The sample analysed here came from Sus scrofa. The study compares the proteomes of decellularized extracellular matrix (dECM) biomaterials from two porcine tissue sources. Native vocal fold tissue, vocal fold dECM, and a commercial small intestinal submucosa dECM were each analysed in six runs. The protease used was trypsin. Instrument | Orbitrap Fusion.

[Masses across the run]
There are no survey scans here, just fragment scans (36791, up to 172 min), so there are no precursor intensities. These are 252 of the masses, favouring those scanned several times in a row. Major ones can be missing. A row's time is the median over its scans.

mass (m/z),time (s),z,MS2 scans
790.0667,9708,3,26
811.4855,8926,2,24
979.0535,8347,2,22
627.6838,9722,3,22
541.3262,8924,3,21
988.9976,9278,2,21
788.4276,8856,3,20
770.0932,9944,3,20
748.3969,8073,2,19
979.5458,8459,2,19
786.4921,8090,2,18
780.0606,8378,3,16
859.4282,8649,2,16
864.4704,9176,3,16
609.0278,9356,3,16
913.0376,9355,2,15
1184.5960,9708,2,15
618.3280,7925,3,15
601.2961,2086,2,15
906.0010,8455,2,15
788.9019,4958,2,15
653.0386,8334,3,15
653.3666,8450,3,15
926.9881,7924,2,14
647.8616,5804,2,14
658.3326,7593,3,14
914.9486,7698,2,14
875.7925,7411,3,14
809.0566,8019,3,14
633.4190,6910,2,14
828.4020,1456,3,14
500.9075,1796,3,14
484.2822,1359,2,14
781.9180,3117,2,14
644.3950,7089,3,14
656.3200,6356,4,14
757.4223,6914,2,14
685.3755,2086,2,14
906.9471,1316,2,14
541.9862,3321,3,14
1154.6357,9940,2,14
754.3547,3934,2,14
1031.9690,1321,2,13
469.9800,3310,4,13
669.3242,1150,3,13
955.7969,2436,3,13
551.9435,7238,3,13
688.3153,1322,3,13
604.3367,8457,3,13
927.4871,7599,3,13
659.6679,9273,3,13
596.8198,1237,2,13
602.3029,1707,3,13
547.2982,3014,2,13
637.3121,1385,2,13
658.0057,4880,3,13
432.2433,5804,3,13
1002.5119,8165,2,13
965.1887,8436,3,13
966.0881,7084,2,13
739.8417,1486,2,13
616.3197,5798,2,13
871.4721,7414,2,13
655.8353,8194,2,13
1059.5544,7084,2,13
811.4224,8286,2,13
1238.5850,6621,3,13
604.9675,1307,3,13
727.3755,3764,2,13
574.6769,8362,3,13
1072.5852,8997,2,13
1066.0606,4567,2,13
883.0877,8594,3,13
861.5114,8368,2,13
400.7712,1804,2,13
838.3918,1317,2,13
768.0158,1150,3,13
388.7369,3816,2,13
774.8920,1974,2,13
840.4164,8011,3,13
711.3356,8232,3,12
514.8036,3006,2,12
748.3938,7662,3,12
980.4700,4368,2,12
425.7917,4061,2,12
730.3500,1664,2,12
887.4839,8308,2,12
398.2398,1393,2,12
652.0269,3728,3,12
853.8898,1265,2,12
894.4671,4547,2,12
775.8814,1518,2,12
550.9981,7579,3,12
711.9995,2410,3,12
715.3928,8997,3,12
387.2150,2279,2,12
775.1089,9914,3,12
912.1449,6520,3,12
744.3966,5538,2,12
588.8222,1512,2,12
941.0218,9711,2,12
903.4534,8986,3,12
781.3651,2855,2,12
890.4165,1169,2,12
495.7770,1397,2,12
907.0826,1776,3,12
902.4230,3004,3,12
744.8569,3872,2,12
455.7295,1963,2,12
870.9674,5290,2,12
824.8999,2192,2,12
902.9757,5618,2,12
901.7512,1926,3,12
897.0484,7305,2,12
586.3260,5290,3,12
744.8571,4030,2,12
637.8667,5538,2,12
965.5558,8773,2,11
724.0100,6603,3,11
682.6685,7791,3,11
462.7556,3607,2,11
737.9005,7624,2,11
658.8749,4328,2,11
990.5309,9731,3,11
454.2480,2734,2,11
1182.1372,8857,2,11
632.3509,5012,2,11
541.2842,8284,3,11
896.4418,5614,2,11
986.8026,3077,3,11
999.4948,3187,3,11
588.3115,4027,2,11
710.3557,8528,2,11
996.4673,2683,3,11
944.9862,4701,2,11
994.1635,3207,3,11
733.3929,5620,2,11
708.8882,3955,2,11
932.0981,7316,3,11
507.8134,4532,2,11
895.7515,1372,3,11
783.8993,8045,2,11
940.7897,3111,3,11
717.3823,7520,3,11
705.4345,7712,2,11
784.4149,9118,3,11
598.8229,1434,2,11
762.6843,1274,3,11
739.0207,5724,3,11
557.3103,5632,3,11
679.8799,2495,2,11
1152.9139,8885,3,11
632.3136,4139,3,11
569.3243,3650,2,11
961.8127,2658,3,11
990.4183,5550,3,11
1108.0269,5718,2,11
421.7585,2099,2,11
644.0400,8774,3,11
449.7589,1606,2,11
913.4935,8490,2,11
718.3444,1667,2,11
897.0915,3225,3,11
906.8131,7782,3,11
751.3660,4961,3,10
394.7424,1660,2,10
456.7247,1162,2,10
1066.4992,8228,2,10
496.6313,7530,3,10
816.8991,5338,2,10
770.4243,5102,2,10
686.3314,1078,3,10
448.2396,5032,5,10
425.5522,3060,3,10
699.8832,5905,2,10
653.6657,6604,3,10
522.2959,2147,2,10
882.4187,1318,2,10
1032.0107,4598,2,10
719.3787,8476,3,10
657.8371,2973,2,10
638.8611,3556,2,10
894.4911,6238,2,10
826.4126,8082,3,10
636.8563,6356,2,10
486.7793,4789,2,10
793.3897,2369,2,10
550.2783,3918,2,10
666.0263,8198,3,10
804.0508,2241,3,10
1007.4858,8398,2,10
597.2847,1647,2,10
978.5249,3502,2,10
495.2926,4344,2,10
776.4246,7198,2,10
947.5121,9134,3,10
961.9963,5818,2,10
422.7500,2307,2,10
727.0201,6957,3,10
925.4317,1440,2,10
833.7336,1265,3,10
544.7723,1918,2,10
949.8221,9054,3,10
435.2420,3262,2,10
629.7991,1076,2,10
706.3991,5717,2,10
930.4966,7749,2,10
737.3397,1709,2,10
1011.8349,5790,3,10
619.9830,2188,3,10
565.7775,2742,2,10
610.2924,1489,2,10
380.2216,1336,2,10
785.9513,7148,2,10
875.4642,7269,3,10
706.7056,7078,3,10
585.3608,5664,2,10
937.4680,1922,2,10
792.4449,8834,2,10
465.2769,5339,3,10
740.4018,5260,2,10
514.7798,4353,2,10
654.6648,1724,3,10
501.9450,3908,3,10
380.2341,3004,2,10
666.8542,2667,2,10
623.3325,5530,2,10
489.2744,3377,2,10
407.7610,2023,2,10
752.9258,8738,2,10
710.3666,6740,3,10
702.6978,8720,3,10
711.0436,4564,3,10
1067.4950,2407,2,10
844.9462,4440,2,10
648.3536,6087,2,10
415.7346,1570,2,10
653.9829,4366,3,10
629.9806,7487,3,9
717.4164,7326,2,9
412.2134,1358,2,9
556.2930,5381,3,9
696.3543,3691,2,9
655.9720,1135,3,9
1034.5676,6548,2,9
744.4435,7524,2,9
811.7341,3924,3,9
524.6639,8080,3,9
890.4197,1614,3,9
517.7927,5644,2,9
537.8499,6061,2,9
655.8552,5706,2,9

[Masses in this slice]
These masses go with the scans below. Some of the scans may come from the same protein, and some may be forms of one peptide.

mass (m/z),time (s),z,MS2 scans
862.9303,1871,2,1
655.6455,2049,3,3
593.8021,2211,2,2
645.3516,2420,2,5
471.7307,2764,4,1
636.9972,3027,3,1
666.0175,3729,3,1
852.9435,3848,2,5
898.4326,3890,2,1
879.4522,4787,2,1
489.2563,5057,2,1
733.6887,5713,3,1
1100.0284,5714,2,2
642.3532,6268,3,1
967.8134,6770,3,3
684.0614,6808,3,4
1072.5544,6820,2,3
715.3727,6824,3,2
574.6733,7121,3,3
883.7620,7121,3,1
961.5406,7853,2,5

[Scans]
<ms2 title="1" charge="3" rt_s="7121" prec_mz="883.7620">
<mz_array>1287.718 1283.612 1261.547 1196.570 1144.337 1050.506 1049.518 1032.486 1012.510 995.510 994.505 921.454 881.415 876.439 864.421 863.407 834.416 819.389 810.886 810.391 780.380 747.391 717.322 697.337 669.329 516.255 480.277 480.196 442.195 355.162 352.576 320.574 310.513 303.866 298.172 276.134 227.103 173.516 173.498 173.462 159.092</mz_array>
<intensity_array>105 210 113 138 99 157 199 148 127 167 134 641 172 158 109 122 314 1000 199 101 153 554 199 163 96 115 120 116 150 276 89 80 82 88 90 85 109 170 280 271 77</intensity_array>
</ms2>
Peaks accounted for:
159.092,Imm-W
227.103,internal-PE
276.134,internal-FQ
355.162,internal-PEQ
442.195,internal-PEQS
516.255,y10-H2O++
697.337,b5
717.322,internal-PEQSFQ
747.391,y7
780.380,b6-H2O
810.391,y15-H2O++
819.389,y15++
834.416,y8
881.415,b7-H2O
921.454,y9
994.505,b8-H2O
995.510,b8-H2O 13C
1012.510,b8
1032.486,y10-NH3
1049.518,y10
1196.570,y11
1283.612,y12
Best match: YSFWLTTIPEQSFQSSP(ox)SADTLK, probability 0.35
Protein: Collagen type IV alpha 2 chain (COL4A2, A0A8D0V5T4), if the peptide is right

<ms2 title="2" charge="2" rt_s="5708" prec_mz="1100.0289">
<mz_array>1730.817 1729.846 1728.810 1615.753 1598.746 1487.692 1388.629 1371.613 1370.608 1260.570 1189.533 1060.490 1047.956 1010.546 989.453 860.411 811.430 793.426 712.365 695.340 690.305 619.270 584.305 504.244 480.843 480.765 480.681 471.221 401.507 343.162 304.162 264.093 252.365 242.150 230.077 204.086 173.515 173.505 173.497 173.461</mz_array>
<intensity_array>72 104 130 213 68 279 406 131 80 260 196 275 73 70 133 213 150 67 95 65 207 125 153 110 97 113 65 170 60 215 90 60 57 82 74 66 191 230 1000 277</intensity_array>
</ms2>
Peaks accounted for:
230.077,b2
242.150,internal-LQ
304.162,y2
343.162,b3
471.221,b4
504.244,y4
584.305,b5
619.270,y5
690.305,y6
695.340,b6-NH3
712.365,b6
793.426,b7-H2O
811.430,b7
860.411,y8
989.453,y9
1060.490,y10
1189.533,y11
1260.570,y12
1370.608,y13-H2O
1371.613,y13-NH3
1388.629,y13
1487.692,y14
1598.746,y15-NH3
1615.753,y15
Best match: NDLQLQVQAEAEGLADAEER, probability 0.99
Protein: Myosin-2 (MYH2, Q9TV63)

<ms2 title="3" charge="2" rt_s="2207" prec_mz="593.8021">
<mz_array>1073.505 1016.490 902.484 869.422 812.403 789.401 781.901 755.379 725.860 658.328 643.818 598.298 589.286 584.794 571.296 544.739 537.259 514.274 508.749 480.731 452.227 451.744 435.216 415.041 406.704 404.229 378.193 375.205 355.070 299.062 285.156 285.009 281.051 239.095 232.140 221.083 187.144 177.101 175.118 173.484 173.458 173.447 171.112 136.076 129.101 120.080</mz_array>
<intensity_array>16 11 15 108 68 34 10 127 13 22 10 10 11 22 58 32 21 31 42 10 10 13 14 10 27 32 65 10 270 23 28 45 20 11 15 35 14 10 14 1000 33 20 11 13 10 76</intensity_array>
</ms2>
Peaks accounted for:
120.080,Imm-F
171.112,b2
175.118,y1
232.140,y2
375.205,b4
378.193,y8++
406.704,y9++
435.216,y10++
508.749,y11++
514.274,y5
537.259,y12++
571.296,y6
584.794,prec-H2O++
598.298,b7-H2O
658.328,y7
755.379,y8
812.403,y9
869.422,y10
1016.490,y11
1073.505,y12
Best match: LGFGGPSGPNAGR, probability 0.99
Protein: Glycerol-3-phosphate phosphatase (A0A4X1VW71)

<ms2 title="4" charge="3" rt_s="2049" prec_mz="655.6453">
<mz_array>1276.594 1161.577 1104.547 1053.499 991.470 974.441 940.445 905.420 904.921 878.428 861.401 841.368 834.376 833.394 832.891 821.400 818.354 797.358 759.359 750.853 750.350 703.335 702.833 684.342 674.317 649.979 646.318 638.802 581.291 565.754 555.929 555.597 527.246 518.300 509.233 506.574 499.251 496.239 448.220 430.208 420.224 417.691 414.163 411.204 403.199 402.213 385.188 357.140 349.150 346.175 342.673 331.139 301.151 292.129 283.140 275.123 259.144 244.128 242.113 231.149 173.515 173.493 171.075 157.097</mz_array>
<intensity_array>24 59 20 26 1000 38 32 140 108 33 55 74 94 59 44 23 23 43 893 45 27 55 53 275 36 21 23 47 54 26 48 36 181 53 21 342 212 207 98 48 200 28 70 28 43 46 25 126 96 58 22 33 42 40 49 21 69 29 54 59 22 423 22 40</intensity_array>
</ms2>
Peaks accounted for:
157.097,b2
171.075,internal-P(ox)G
242.113,internal-P(ox)GA
244.128,b3
283.140,b4-H2O
292.129,internal-SGF
301.151,b4
342.673,y7++
357.140,internal-P(ox)GAD
385.188,y4-NH3
402.213,y4
411.204,y8++
414.163,internal-P(ox)GADG
420.224,a5
430.208,b5-H2O
448.220,b5
496.239,y10++
527.246,internal-P(ox)GADGI
581.291,y12++
638.802,y13++
674.317,y14++
684.342,y7
702.833,y15++
703.335,y15++ 13C
750.350,y16-H2O++
750.853,y16-NH3++
759.359,y16++
821.400,y8
832.891,y17++
833.394,y17++ 13C
861.401,y18++
878.428,y9
904.921,y19++
905.420,y19++ 13C
991.470,y10
1104.547,y11
1161.577,y12
1276.594,y13
Best match: GVSGFP(ox)GADGIP(ox)GHPGQGGP(ox)R, probability 0.50 / GVSGFP(ox)GADGIP(ox)GHP(ox)GQGGPR, probability 0.25
Positional isomers that this scan does not fully resolve.
Protein: Collagen type IV alpha 2 chain (COL4A2, A0A8D0V5T4), if the peptide is right

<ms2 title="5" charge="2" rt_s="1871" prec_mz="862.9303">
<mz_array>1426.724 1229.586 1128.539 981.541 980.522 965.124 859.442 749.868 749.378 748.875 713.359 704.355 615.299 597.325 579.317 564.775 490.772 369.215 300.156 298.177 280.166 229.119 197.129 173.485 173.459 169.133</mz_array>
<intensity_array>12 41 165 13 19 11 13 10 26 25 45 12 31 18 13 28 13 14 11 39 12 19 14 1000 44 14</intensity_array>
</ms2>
Peaks accounted for:
229.119,b2
280.166,internal-PVT-H2O
298.177,internal-PVT
300.156,b3
369.215,internal-APVT
564.775,y11++
579.317,b6-H2O
597.325,b6
615.299,y12++
704.355,y14-H2O++
713.359,y14++
748.875,y15++
749.378,y15++ 13C
859.442,y8
1128.539,y11
1229.586,y12
Best match: VEAPVTPGDNTAANNVR, probability 0.90
Protein: Vitelline membrane outer layer protein 1 homolog (A0A4X1UXI7)

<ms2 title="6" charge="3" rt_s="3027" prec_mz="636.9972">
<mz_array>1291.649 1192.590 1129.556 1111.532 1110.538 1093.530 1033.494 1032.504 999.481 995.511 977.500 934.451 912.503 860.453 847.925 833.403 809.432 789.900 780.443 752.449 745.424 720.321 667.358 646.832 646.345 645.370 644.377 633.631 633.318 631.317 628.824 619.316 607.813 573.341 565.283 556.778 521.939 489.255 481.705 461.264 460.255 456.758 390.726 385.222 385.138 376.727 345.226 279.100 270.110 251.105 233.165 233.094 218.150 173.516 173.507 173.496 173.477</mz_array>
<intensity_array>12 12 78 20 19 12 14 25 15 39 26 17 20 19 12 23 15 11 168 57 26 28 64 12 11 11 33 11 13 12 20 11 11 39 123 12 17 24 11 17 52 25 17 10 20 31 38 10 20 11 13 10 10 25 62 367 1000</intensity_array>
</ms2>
Peaks accounted for:
270.110,internal-PGD
345.226,y3
385.138,internal-PGDD
385.222,b3
390.726,b7++
460.255,y4
565.283,y11++
573.341,y5
633.318,b12++
644.377,y6
667.358,b6
745.424,y7
752.449,a7
780.443,b7
860.453,y8
1032.504,y10
1129.556,y11
Best match: VERPQGIPGDDTALN(deam)GIR, probability 0.98
Protein: Vitelline membrane outer layer protein 1 homolog (A0A4X1UXI7)

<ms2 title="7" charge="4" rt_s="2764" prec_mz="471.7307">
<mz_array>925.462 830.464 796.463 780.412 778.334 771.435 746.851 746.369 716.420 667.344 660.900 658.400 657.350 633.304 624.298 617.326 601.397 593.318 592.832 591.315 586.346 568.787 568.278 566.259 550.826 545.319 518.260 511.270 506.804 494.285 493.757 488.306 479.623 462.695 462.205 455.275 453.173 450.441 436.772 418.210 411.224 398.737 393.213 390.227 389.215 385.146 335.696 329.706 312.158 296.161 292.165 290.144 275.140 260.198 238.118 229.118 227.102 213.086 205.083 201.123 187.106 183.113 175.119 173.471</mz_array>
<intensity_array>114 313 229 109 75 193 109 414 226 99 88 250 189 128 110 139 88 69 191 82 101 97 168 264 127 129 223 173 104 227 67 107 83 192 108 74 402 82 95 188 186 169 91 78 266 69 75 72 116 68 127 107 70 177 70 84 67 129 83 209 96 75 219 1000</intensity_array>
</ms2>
Peaks accounted for:
175.119,y1
275.140,b2-NH3
290.144,y2
292.165,b2
389.215,y3
393.213,b3
511.270,y8++
518.260,y4
568.787,y9++
617.326,y5
624.298,y10-H2O++
633.304,y10++
746.369,y6
Best match: YKTPEEDFKEVEVDR, probability 0.99
Protein: Collagen alpha-1(XII) chain (COL12A1, A0A8D1QHX8)

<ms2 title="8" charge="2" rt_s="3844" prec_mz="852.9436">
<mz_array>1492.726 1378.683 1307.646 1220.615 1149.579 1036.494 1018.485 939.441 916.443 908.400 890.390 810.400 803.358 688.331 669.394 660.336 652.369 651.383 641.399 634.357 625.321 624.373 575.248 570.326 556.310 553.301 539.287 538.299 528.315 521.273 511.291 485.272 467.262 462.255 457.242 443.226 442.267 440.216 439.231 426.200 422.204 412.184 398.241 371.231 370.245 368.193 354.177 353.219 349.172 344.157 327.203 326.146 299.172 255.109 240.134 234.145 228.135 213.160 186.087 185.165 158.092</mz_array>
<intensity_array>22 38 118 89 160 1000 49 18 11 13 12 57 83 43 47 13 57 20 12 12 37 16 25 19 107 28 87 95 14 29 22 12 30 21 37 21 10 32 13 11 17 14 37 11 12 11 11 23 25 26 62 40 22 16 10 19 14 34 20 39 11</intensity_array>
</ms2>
Peaks accounted for:
158.092,internal-NA-CO
185.165,a2
186.087,internal-NA
213.160,b2
228.135,internal-LN
234.145,y2
299.172,internal-LNA
327.203,b3
344.157,internal-NASA
349.172,y3
370.245,a4
398.241,b4
412.184,internal-PEGQ
462.255,y4
467.262,b5-H2O
485.272,b5
528.315,a6
538.299,b6-H2O
539.287,b6-NH3
556.310,b6
575.248,internal-PEGQY
625.321,y5
641.399,a7
651.383,b7-H2O
652.369,b7-NH3
669.394,b7
688.331,internal-PEGQYI
810.400,y7
939.441,y8
1018.485,y9-H2O
1036.494,y9
1149.579,y10
1220.615,y11
1307.646,y12
1378.683,y13
1492.726,y14
Best match: VLNASAIPEGQYIDSK, probability 0.99
Protein: Myosin-2 (MYH2, Q9TV63)

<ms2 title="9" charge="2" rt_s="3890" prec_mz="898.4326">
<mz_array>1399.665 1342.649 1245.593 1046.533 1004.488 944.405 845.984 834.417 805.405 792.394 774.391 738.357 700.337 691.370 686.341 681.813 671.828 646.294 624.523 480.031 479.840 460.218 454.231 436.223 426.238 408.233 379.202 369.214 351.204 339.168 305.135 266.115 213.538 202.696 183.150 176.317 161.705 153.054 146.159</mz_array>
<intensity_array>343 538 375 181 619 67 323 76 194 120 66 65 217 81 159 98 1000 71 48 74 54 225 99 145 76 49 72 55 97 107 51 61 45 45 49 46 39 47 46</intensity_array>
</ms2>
Peaks accounted for:
266.115,b3-H2O
339.168,internal-PP(ox)GA
379.202,b4-H2O
426.238,a5
436.223,b5-H2O
454.231,b5
460.218,y4
671.828,y14++
700.337,y15++
792.394,b9
805.405,y17++
834.417,y8
1004.488,y10
1245.593,y13
1342.649,y14
1399.665,y15
Best match: EGPLGPP(ox)GAP(ox)GFGGLP(ox)GDR, probability 0.40
Protein: Collagen type IV alpha 2 chain (COL4A2, A0A8D0V5T4), if the peptide is right

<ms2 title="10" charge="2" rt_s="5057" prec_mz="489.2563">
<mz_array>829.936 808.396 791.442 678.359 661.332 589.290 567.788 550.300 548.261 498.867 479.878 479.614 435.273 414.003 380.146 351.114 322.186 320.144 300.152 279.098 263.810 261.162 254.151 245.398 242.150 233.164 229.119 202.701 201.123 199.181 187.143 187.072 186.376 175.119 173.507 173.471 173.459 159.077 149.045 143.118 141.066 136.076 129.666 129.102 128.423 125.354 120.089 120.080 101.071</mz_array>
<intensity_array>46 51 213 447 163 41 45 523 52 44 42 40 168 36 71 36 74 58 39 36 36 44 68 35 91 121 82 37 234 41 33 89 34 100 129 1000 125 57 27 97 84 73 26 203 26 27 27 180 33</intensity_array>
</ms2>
Peaks accounted for:
101.071,Imm-Q
120.080,Imm-F
159.077,a2
175.119,y1
187.072,b2
300.152,b3
322.186,y2
435.273,y3
550.300,y4
661.332,y5-NH3
678.359,y5
791.442,y6
Best match: ADLQDLFR, probability 0.99
Protein: Carnitine O-palmitoyltransferase 1, muscle isoform (CPT1B, Q8HY46)

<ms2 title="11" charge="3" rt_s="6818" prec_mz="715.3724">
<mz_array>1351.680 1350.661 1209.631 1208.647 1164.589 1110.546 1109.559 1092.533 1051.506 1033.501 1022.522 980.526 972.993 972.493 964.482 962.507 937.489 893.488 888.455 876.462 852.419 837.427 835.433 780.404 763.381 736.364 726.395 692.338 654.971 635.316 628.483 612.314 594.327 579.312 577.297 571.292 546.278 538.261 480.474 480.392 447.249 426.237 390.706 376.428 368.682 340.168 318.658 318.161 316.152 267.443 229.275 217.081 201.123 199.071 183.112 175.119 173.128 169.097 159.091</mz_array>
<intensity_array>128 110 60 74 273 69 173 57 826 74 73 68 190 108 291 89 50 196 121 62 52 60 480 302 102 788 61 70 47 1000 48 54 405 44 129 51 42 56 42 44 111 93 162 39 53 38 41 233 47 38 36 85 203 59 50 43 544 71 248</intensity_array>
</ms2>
Peaks accounted for:
159.091,Imm-W
169.097,internal-PA
173.128,a2
175.119,y1
183.112,b2-H2O
199.071,internal-SE-H2O
201.123,b2
217.081,internal-SE
316.152,internal-SEV
318.161,y5++
368.682,y6++
426.237,internal-PTNL
538.261,y4
594.327,internal-PAPTNL
612.314,internal-PTNLW
635.316,y5
736.364,y6
780.404,y13-H2O++
835.433,y7
888.455,y15++
962.507,b9-H2O
964.482,y8
972.493,y17++
972.993,y17++ 13C
980.526,b9
1033.501,y9-H2O
1051.506,y9
1164.589,y10
1350.661,y11
Best match: TVPAPTNLWISEVTPESFR, probability 0.99
Protein: Collagen alpha-1(XII) chain (COL12A1, A0A8D1QHX8)

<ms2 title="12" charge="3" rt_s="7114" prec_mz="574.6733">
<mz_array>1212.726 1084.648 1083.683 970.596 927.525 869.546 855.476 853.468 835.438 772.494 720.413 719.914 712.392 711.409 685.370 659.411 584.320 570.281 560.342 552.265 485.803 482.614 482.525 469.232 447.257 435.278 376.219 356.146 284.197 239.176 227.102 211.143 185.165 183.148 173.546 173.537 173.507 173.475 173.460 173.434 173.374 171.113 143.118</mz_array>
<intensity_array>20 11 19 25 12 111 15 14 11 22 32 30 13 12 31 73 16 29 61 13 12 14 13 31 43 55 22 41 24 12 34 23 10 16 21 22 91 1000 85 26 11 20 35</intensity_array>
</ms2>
Peaks accounted for:
143.118,a2
171.113,b2
284.197,b3
356.146,internal-PEE
376.219,y3
435.278,y8++
447.257,y4
469.232,internal-LPEE
485.803,y9++
560.342,y5
570.281,internal-PEELT
659.411,y6
719.914,y13++
720.413,y13++ 13C
772.494,y7
853.468,b8
869.546,y8
970.596,y9
1083.683,y10
1212.726,y11
Best match: GLLPEELTPLVLATQK, probability 0.99
Protein: Electron transfer flavoprotein subunit alpha (A0A480V4D8)

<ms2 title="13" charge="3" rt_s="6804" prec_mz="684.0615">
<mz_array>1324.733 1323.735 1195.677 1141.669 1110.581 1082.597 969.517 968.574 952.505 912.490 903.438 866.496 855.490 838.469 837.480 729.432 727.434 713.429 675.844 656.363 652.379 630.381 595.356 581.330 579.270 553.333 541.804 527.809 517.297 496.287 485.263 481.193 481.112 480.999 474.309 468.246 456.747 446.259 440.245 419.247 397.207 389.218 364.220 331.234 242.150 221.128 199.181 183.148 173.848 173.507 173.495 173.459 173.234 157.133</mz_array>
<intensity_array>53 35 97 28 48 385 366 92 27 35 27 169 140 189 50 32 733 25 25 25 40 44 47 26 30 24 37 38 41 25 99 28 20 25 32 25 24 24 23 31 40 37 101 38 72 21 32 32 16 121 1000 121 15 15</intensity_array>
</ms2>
Peaks accounted for:
242.150,internal-LQ
331.234,y3
364.220,y7++
397.207,internal-PIAD
419.247,y8-H2O++
446.259,y4
456.747,b9++
468.246,internal-PIADA
485.263,b10++
496.287,b5
517.297,y5
541.804,b11++
581.330,internal-PIADAL
595.356,b6
630.381,y6
652.379,b7
727.434,y7
837.480,y8-H2O
838.469,y8-NH3
855.490,y8
912.490,b9
968.574,y9
969.517,b10
1082.597,b11
1195.677,b12
1323.735,b13
1324.733,b13 13C
Best match: KGPNVVGPYGLLQPIADALK, probability 0.99
Protein: NADH-ubiquinone oxidoreductase chain 1 (MT-ND1, O79874)

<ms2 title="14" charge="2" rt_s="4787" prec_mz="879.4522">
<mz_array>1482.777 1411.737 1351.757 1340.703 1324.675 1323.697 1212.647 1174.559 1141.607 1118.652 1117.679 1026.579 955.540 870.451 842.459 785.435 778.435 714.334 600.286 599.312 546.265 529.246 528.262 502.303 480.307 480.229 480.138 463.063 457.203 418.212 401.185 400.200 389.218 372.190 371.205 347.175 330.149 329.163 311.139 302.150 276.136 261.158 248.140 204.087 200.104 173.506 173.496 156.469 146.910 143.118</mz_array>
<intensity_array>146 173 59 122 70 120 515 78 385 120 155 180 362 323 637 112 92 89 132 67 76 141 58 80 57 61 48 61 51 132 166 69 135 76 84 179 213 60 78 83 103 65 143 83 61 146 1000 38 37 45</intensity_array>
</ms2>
Peaks accounted for: no ion series assigned
Best match: unknown

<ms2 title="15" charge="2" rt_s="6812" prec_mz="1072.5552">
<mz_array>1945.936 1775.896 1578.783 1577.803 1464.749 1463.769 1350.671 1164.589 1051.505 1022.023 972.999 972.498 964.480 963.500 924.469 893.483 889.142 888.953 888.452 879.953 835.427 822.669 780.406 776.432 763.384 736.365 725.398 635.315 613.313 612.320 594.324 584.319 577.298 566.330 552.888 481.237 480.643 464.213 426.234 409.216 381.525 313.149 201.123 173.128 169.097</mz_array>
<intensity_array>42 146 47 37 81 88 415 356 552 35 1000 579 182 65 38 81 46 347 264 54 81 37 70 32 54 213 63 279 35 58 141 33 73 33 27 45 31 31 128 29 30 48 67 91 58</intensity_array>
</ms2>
The same neutral mass as scan 11, at another charge and at about the same time. Shared peaks include that scan's y6, y7, y8, y9, y10, y11, y15++ and y17++.
Peaks accounted for:
169.097,internal-PA
173.128,a2
201.123,b2
313.149,internal-PTN
409.216,y3
426.234,internal-PTNL
481.237,internal-PAPTN
594.324,internal-PAPTNL
635.315,y5
725.398,internal-PTNLWI
736.365,y6
776.432,b8-H2O
835.427,y7
888.452,y15++
888.953,y15++ 13C
963.500,b9-NH3
964.480,y8
972.498,y17++
972.999,y17++ 13C
1022.023,y18++
1051.505,y9
1164.589,y10
1350.671,y11
1577.803,y13
1775.896,y15
Best match: TVPAPTNLWISEVTPESFR, probability 0.99
Protein: Collagen alpha-1(XII) chain (COL12A1, A0A8D1QHX8)

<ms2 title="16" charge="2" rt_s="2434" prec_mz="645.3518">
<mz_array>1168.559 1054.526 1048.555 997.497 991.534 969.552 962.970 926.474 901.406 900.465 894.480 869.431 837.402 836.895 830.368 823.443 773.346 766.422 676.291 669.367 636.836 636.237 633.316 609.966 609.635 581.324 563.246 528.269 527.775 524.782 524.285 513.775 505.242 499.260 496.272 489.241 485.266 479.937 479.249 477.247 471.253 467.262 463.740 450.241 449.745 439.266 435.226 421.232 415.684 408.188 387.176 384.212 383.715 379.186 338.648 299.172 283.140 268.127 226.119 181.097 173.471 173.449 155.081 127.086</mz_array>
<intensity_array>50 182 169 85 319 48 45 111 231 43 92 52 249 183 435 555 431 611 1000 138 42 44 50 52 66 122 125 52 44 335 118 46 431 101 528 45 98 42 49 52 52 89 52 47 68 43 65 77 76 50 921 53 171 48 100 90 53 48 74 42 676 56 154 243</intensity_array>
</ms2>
Peaks accounted for:
226.119,internal-GPA
268.127,internal-GPP(ox)
283.140,internal-GPAG
299.172,b4
383.715,y8++
439.266,a6
467.262,b6
496.272,y11++
524.285,b7
524.782,y12++
581.324,y13++
636.836,prec-NH3++
669.367,y7
766.422,y8
823.443,y9
894.480,y10
991.534,y11
1048.555,y12
Best match: GALGPAGPP(ox)GGPGLR, probability 0.35 / GALGPAGPPGGP(ox)GLR, probability 0.35
Positional isomers that this scan does not fully resolve.
Protein: Collagen alpha-1(XIV) chain (A0A480NIR7), if the peptide is right

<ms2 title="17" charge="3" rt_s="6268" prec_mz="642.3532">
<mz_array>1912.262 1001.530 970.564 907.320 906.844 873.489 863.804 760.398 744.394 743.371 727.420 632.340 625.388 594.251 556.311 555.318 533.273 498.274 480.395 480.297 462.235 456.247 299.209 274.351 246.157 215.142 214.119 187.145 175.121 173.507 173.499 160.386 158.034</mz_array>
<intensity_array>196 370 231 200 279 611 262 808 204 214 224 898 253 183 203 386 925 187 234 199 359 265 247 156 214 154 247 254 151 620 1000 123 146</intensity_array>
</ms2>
Peaks accounted for:
175.121,y1
214.119,b3
246.157,y2
456.247,b5
462.235,y4
498.274,internal-LQQQ
533.273,y5
555.318,b6
632.340,y6
743.371,y7-NH3
760.398,y7
873.489,y8
1001.530,y9
Best match: AAALEVLQQQLQVASEAR, probability 0.99
Protein: Nuclear mitotic apparatus protein 1 N-terminal hook domain-containing protein (A0A8D1FLA6)

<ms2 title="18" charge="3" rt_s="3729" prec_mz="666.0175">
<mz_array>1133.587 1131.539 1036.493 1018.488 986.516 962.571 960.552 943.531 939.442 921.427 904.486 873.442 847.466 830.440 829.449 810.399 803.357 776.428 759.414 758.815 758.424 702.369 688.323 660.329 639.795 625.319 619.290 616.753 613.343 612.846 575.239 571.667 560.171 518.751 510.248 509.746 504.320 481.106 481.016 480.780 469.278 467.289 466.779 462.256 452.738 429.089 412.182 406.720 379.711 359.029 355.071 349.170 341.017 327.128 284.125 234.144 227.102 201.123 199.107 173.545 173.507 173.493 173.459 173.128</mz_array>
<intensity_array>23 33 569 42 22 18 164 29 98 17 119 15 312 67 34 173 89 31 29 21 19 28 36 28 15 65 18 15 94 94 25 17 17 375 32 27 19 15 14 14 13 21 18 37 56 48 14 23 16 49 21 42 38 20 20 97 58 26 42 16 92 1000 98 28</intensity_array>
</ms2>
Compared with scan 8, this peptide measures about 291.16 Da heavier. Shared peaks include scan 8's y2, y3, y4, y5, y7, y8 and y9. Shifted by that mass: that scan's b2 to 504.320 (b4 here), b5 to 776.428 (b7 here), b6 to 847.466 (b8 here), b7 to 960.552 (b9 here).
Peaks accounted for:
199.107,internal-PE-CO
227.102,internal-PE
234.144,y2
284.125,internal-PEG
349.170,y3
379.711,b7-H2O++
412.182,internal-PEGQ
462.256,y4
480.780,b9++
504.320,b4
509.746,y9-H2O++
510.248,y9-H2O++ 13C
518.751,y9++
625.319,y5
758.424,b7-H2O
776.428,b7
810.399,y7
829.449,b8-H2O
830.440,b8-NH3
847.466,b8
873.442,b16-NH3++
921.427,y8-H2O
939.442,y8
943.531,b9-NH3
960.552,b9
1018.488,y9-H2O
1036.493,y9
Best match: YKVLNASAIPEGQYIDSK, probability 0.99
Protein: Myosin-2 (MYH2, Q9TV63)

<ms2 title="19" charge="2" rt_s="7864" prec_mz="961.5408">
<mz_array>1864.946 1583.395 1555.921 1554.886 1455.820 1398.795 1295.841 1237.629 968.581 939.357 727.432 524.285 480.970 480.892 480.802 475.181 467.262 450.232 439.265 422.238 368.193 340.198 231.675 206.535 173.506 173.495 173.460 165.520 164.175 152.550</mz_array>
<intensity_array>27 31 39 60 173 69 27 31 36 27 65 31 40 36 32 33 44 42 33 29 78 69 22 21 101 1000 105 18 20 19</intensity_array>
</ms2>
Compared with scan 13, this peptide measures about 128.10 Da lighter. Shared peaks include scan 13's y7 and y9. Moved by the same mass: scan 13's b5 to 368.193 (b4 here), b6 to 467.262 (b5 here), b7 to 524.285 (b6 here).
Peaks accounted for:
340.198,a4
368.193,b4
439.265,a5
450.232,b5-NH3
467.262,b5
524.285,b6
727.432,y7
968.581,y9
1398.795,y13
1455.820,y14
1554.886,y15
Best match: GPNVVGPYGLLQPIADALK, probability 0.90
Protein: NADH-ubiquinone oxidoreductase chain 1 (MT-ND1, O79874)

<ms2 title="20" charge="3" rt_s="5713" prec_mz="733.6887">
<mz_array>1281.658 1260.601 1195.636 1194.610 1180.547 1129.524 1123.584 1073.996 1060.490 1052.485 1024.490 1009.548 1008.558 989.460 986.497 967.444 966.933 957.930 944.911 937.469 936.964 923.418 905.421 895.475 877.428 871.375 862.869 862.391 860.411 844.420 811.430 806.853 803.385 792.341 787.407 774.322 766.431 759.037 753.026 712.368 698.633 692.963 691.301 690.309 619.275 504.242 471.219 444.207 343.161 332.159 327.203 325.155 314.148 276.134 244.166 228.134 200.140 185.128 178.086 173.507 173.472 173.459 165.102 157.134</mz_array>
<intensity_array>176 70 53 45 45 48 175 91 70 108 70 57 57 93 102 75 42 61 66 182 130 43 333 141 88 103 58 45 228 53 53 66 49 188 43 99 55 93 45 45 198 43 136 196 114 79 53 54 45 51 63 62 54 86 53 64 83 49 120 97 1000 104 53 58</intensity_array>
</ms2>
Same neutral mass as scan 2, at another charge and at about the same time. The peaks in common include that scan's b6, b7, y4, y5, y6, y8, y9 and y10.
Peaks accounted for:
325.155,b3-H2O
343.161,b3
471.219,b4
504.242,y4
619.275,y5
690.309,y6
712.368,b6
803.385,y7
811.430,b7
860.411,y8
989.460,y9
1060.490,y10
Best match: NDLQLQVQAEAEGLADAEER, probability 0.99
Protein: Myosin-2 (MYH2, Q9TV63)
Likely co-fragmented peptide: LASADIETYLLEK (2+, m/z 733.39): b2 185.128, y6 766.431, y7 895.475, y8 1008.558, y9 1123.584, y11 1281.658

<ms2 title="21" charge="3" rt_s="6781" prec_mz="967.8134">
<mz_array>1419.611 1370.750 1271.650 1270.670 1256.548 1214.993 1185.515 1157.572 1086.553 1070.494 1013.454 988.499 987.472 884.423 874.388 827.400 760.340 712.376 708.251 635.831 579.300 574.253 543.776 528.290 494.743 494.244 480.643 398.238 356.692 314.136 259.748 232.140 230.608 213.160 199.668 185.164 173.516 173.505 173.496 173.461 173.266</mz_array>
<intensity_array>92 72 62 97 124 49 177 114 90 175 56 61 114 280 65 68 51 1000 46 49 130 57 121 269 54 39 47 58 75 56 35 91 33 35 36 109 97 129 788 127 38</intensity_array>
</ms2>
Peaks accounted for:
185.164,a2
213.160,b2
232.140,y2
314.136,internal-PDT
356.692,y7++
398.238,internal-NIVA
528.290,y5
574.253,internal-PDTPY
712.376,y7
827.400,y8
884.423,y9
1013.454,y10
1070.494,y11
1086.553,b10
1185.515,y12
1256.548,y13
1419.611,y14
Best match: LVPDTPYSVNIVALYADGEGDPSPAQGR, probability 0.85
Protein: Collagen alpha-1(XII) chain (COL12A1, A0A8D1QHX8)

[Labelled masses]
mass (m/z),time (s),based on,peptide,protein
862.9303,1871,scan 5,VEAPVTPGDNTAANNVR,Vitelline membrane outer layer protein 1 homolog (A0A4X1UXI7)
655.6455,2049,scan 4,GVSGFP(ox)GADGIP(ox)GHPGQGGP(ox)R (uncertain),"COL4A2, if the peptide is right"
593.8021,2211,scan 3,LGFGGPSGPNAGR,Glycerol-3-phosphate phosphatase (A0A4X1VW71)
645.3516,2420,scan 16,GALGPAGPP(ox)GGPGLR (only a guess),"Collagen alpha-1(XIV) chain (A0A480NIR7), if the peptide is right"
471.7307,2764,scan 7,YKTPEEDFKEVEVDR,COL12A1
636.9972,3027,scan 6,VERPQGIPGDDTALN(deam)GIR,Vitelline membrane outer layer protein 1 homolog (A0A4X1UXI7)
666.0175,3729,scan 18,YKVLNASAIPEGQYIDSK,MYH2
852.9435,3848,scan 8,VLNASAIPEGQYIDSK,MYH2
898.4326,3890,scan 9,EGPLGPP(ox)GAP(ox)GFGGLP(ox)GDR (only a guess),"COL4A2, if the peptide is right"
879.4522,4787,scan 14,no label,-
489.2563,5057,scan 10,ADLQDLFR,CPT1B
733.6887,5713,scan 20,NDLQLQVQAEAEGLADAEER,MYH2
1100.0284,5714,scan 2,NDLQLQVQAEAEGLADAEER,MYH2
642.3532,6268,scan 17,AAALEVLQQQLQVASEAR,Nuclear mitotic apparatus protein 1 N-terminal hook domain-containing protein (A0A8D1FLA6)
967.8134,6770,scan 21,LVPDTPYSVNIVALYADGEGDPSPAQGR,COL12A1
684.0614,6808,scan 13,KGPNVVGPYGLLQPIADALK,MT-ND1
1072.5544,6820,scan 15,TVPAPTNLWISEVTPESFR,COL12A1
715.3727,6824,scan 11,TVPAPTNLWISEVTPESFR,COL12A1
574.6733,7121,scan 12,GLLPEELTPLVLATQK,Electron transfer flavoprotein subunit alpha (A0A480V4D8)
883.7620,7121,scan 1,YSFWLTTIPEQSFQSSP(ox)SADTLK (only a guess),"COL4A2, if the peptide is right"
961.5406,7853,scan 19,GPNVVGPYGLLQPIADALK,MT-ND1

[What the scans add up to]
- Scans 2, 8, 18 and 20: 3 peptides of Myosin-2 (MYH2, Q9TV63). These scans cover residues 726-743 and 889-908 of its 1939 residues.
- Scans 5 and 6: 2 peptides of Vitelline membrane outer layer protein 1 homolog (A0A4X1UXI7). These scans cover residues 184-201 and 245-261 of its 320 residues.
- Scans 7, 11, 15 and 21: 3 peptides of Collagen alpha-1(XII) chain (COL12A1, A0A8D1QHX8). These scans cover residues 1601-1615, 1655-1673 and 1996-2023 of its 3065 residues.
- Scans 13 and 19: 2 peptides of NADH-ubiquinone oxidoreductase chain 1 (MT-ND1, O79874). These scans cover residues 35-54 of its 318 residues.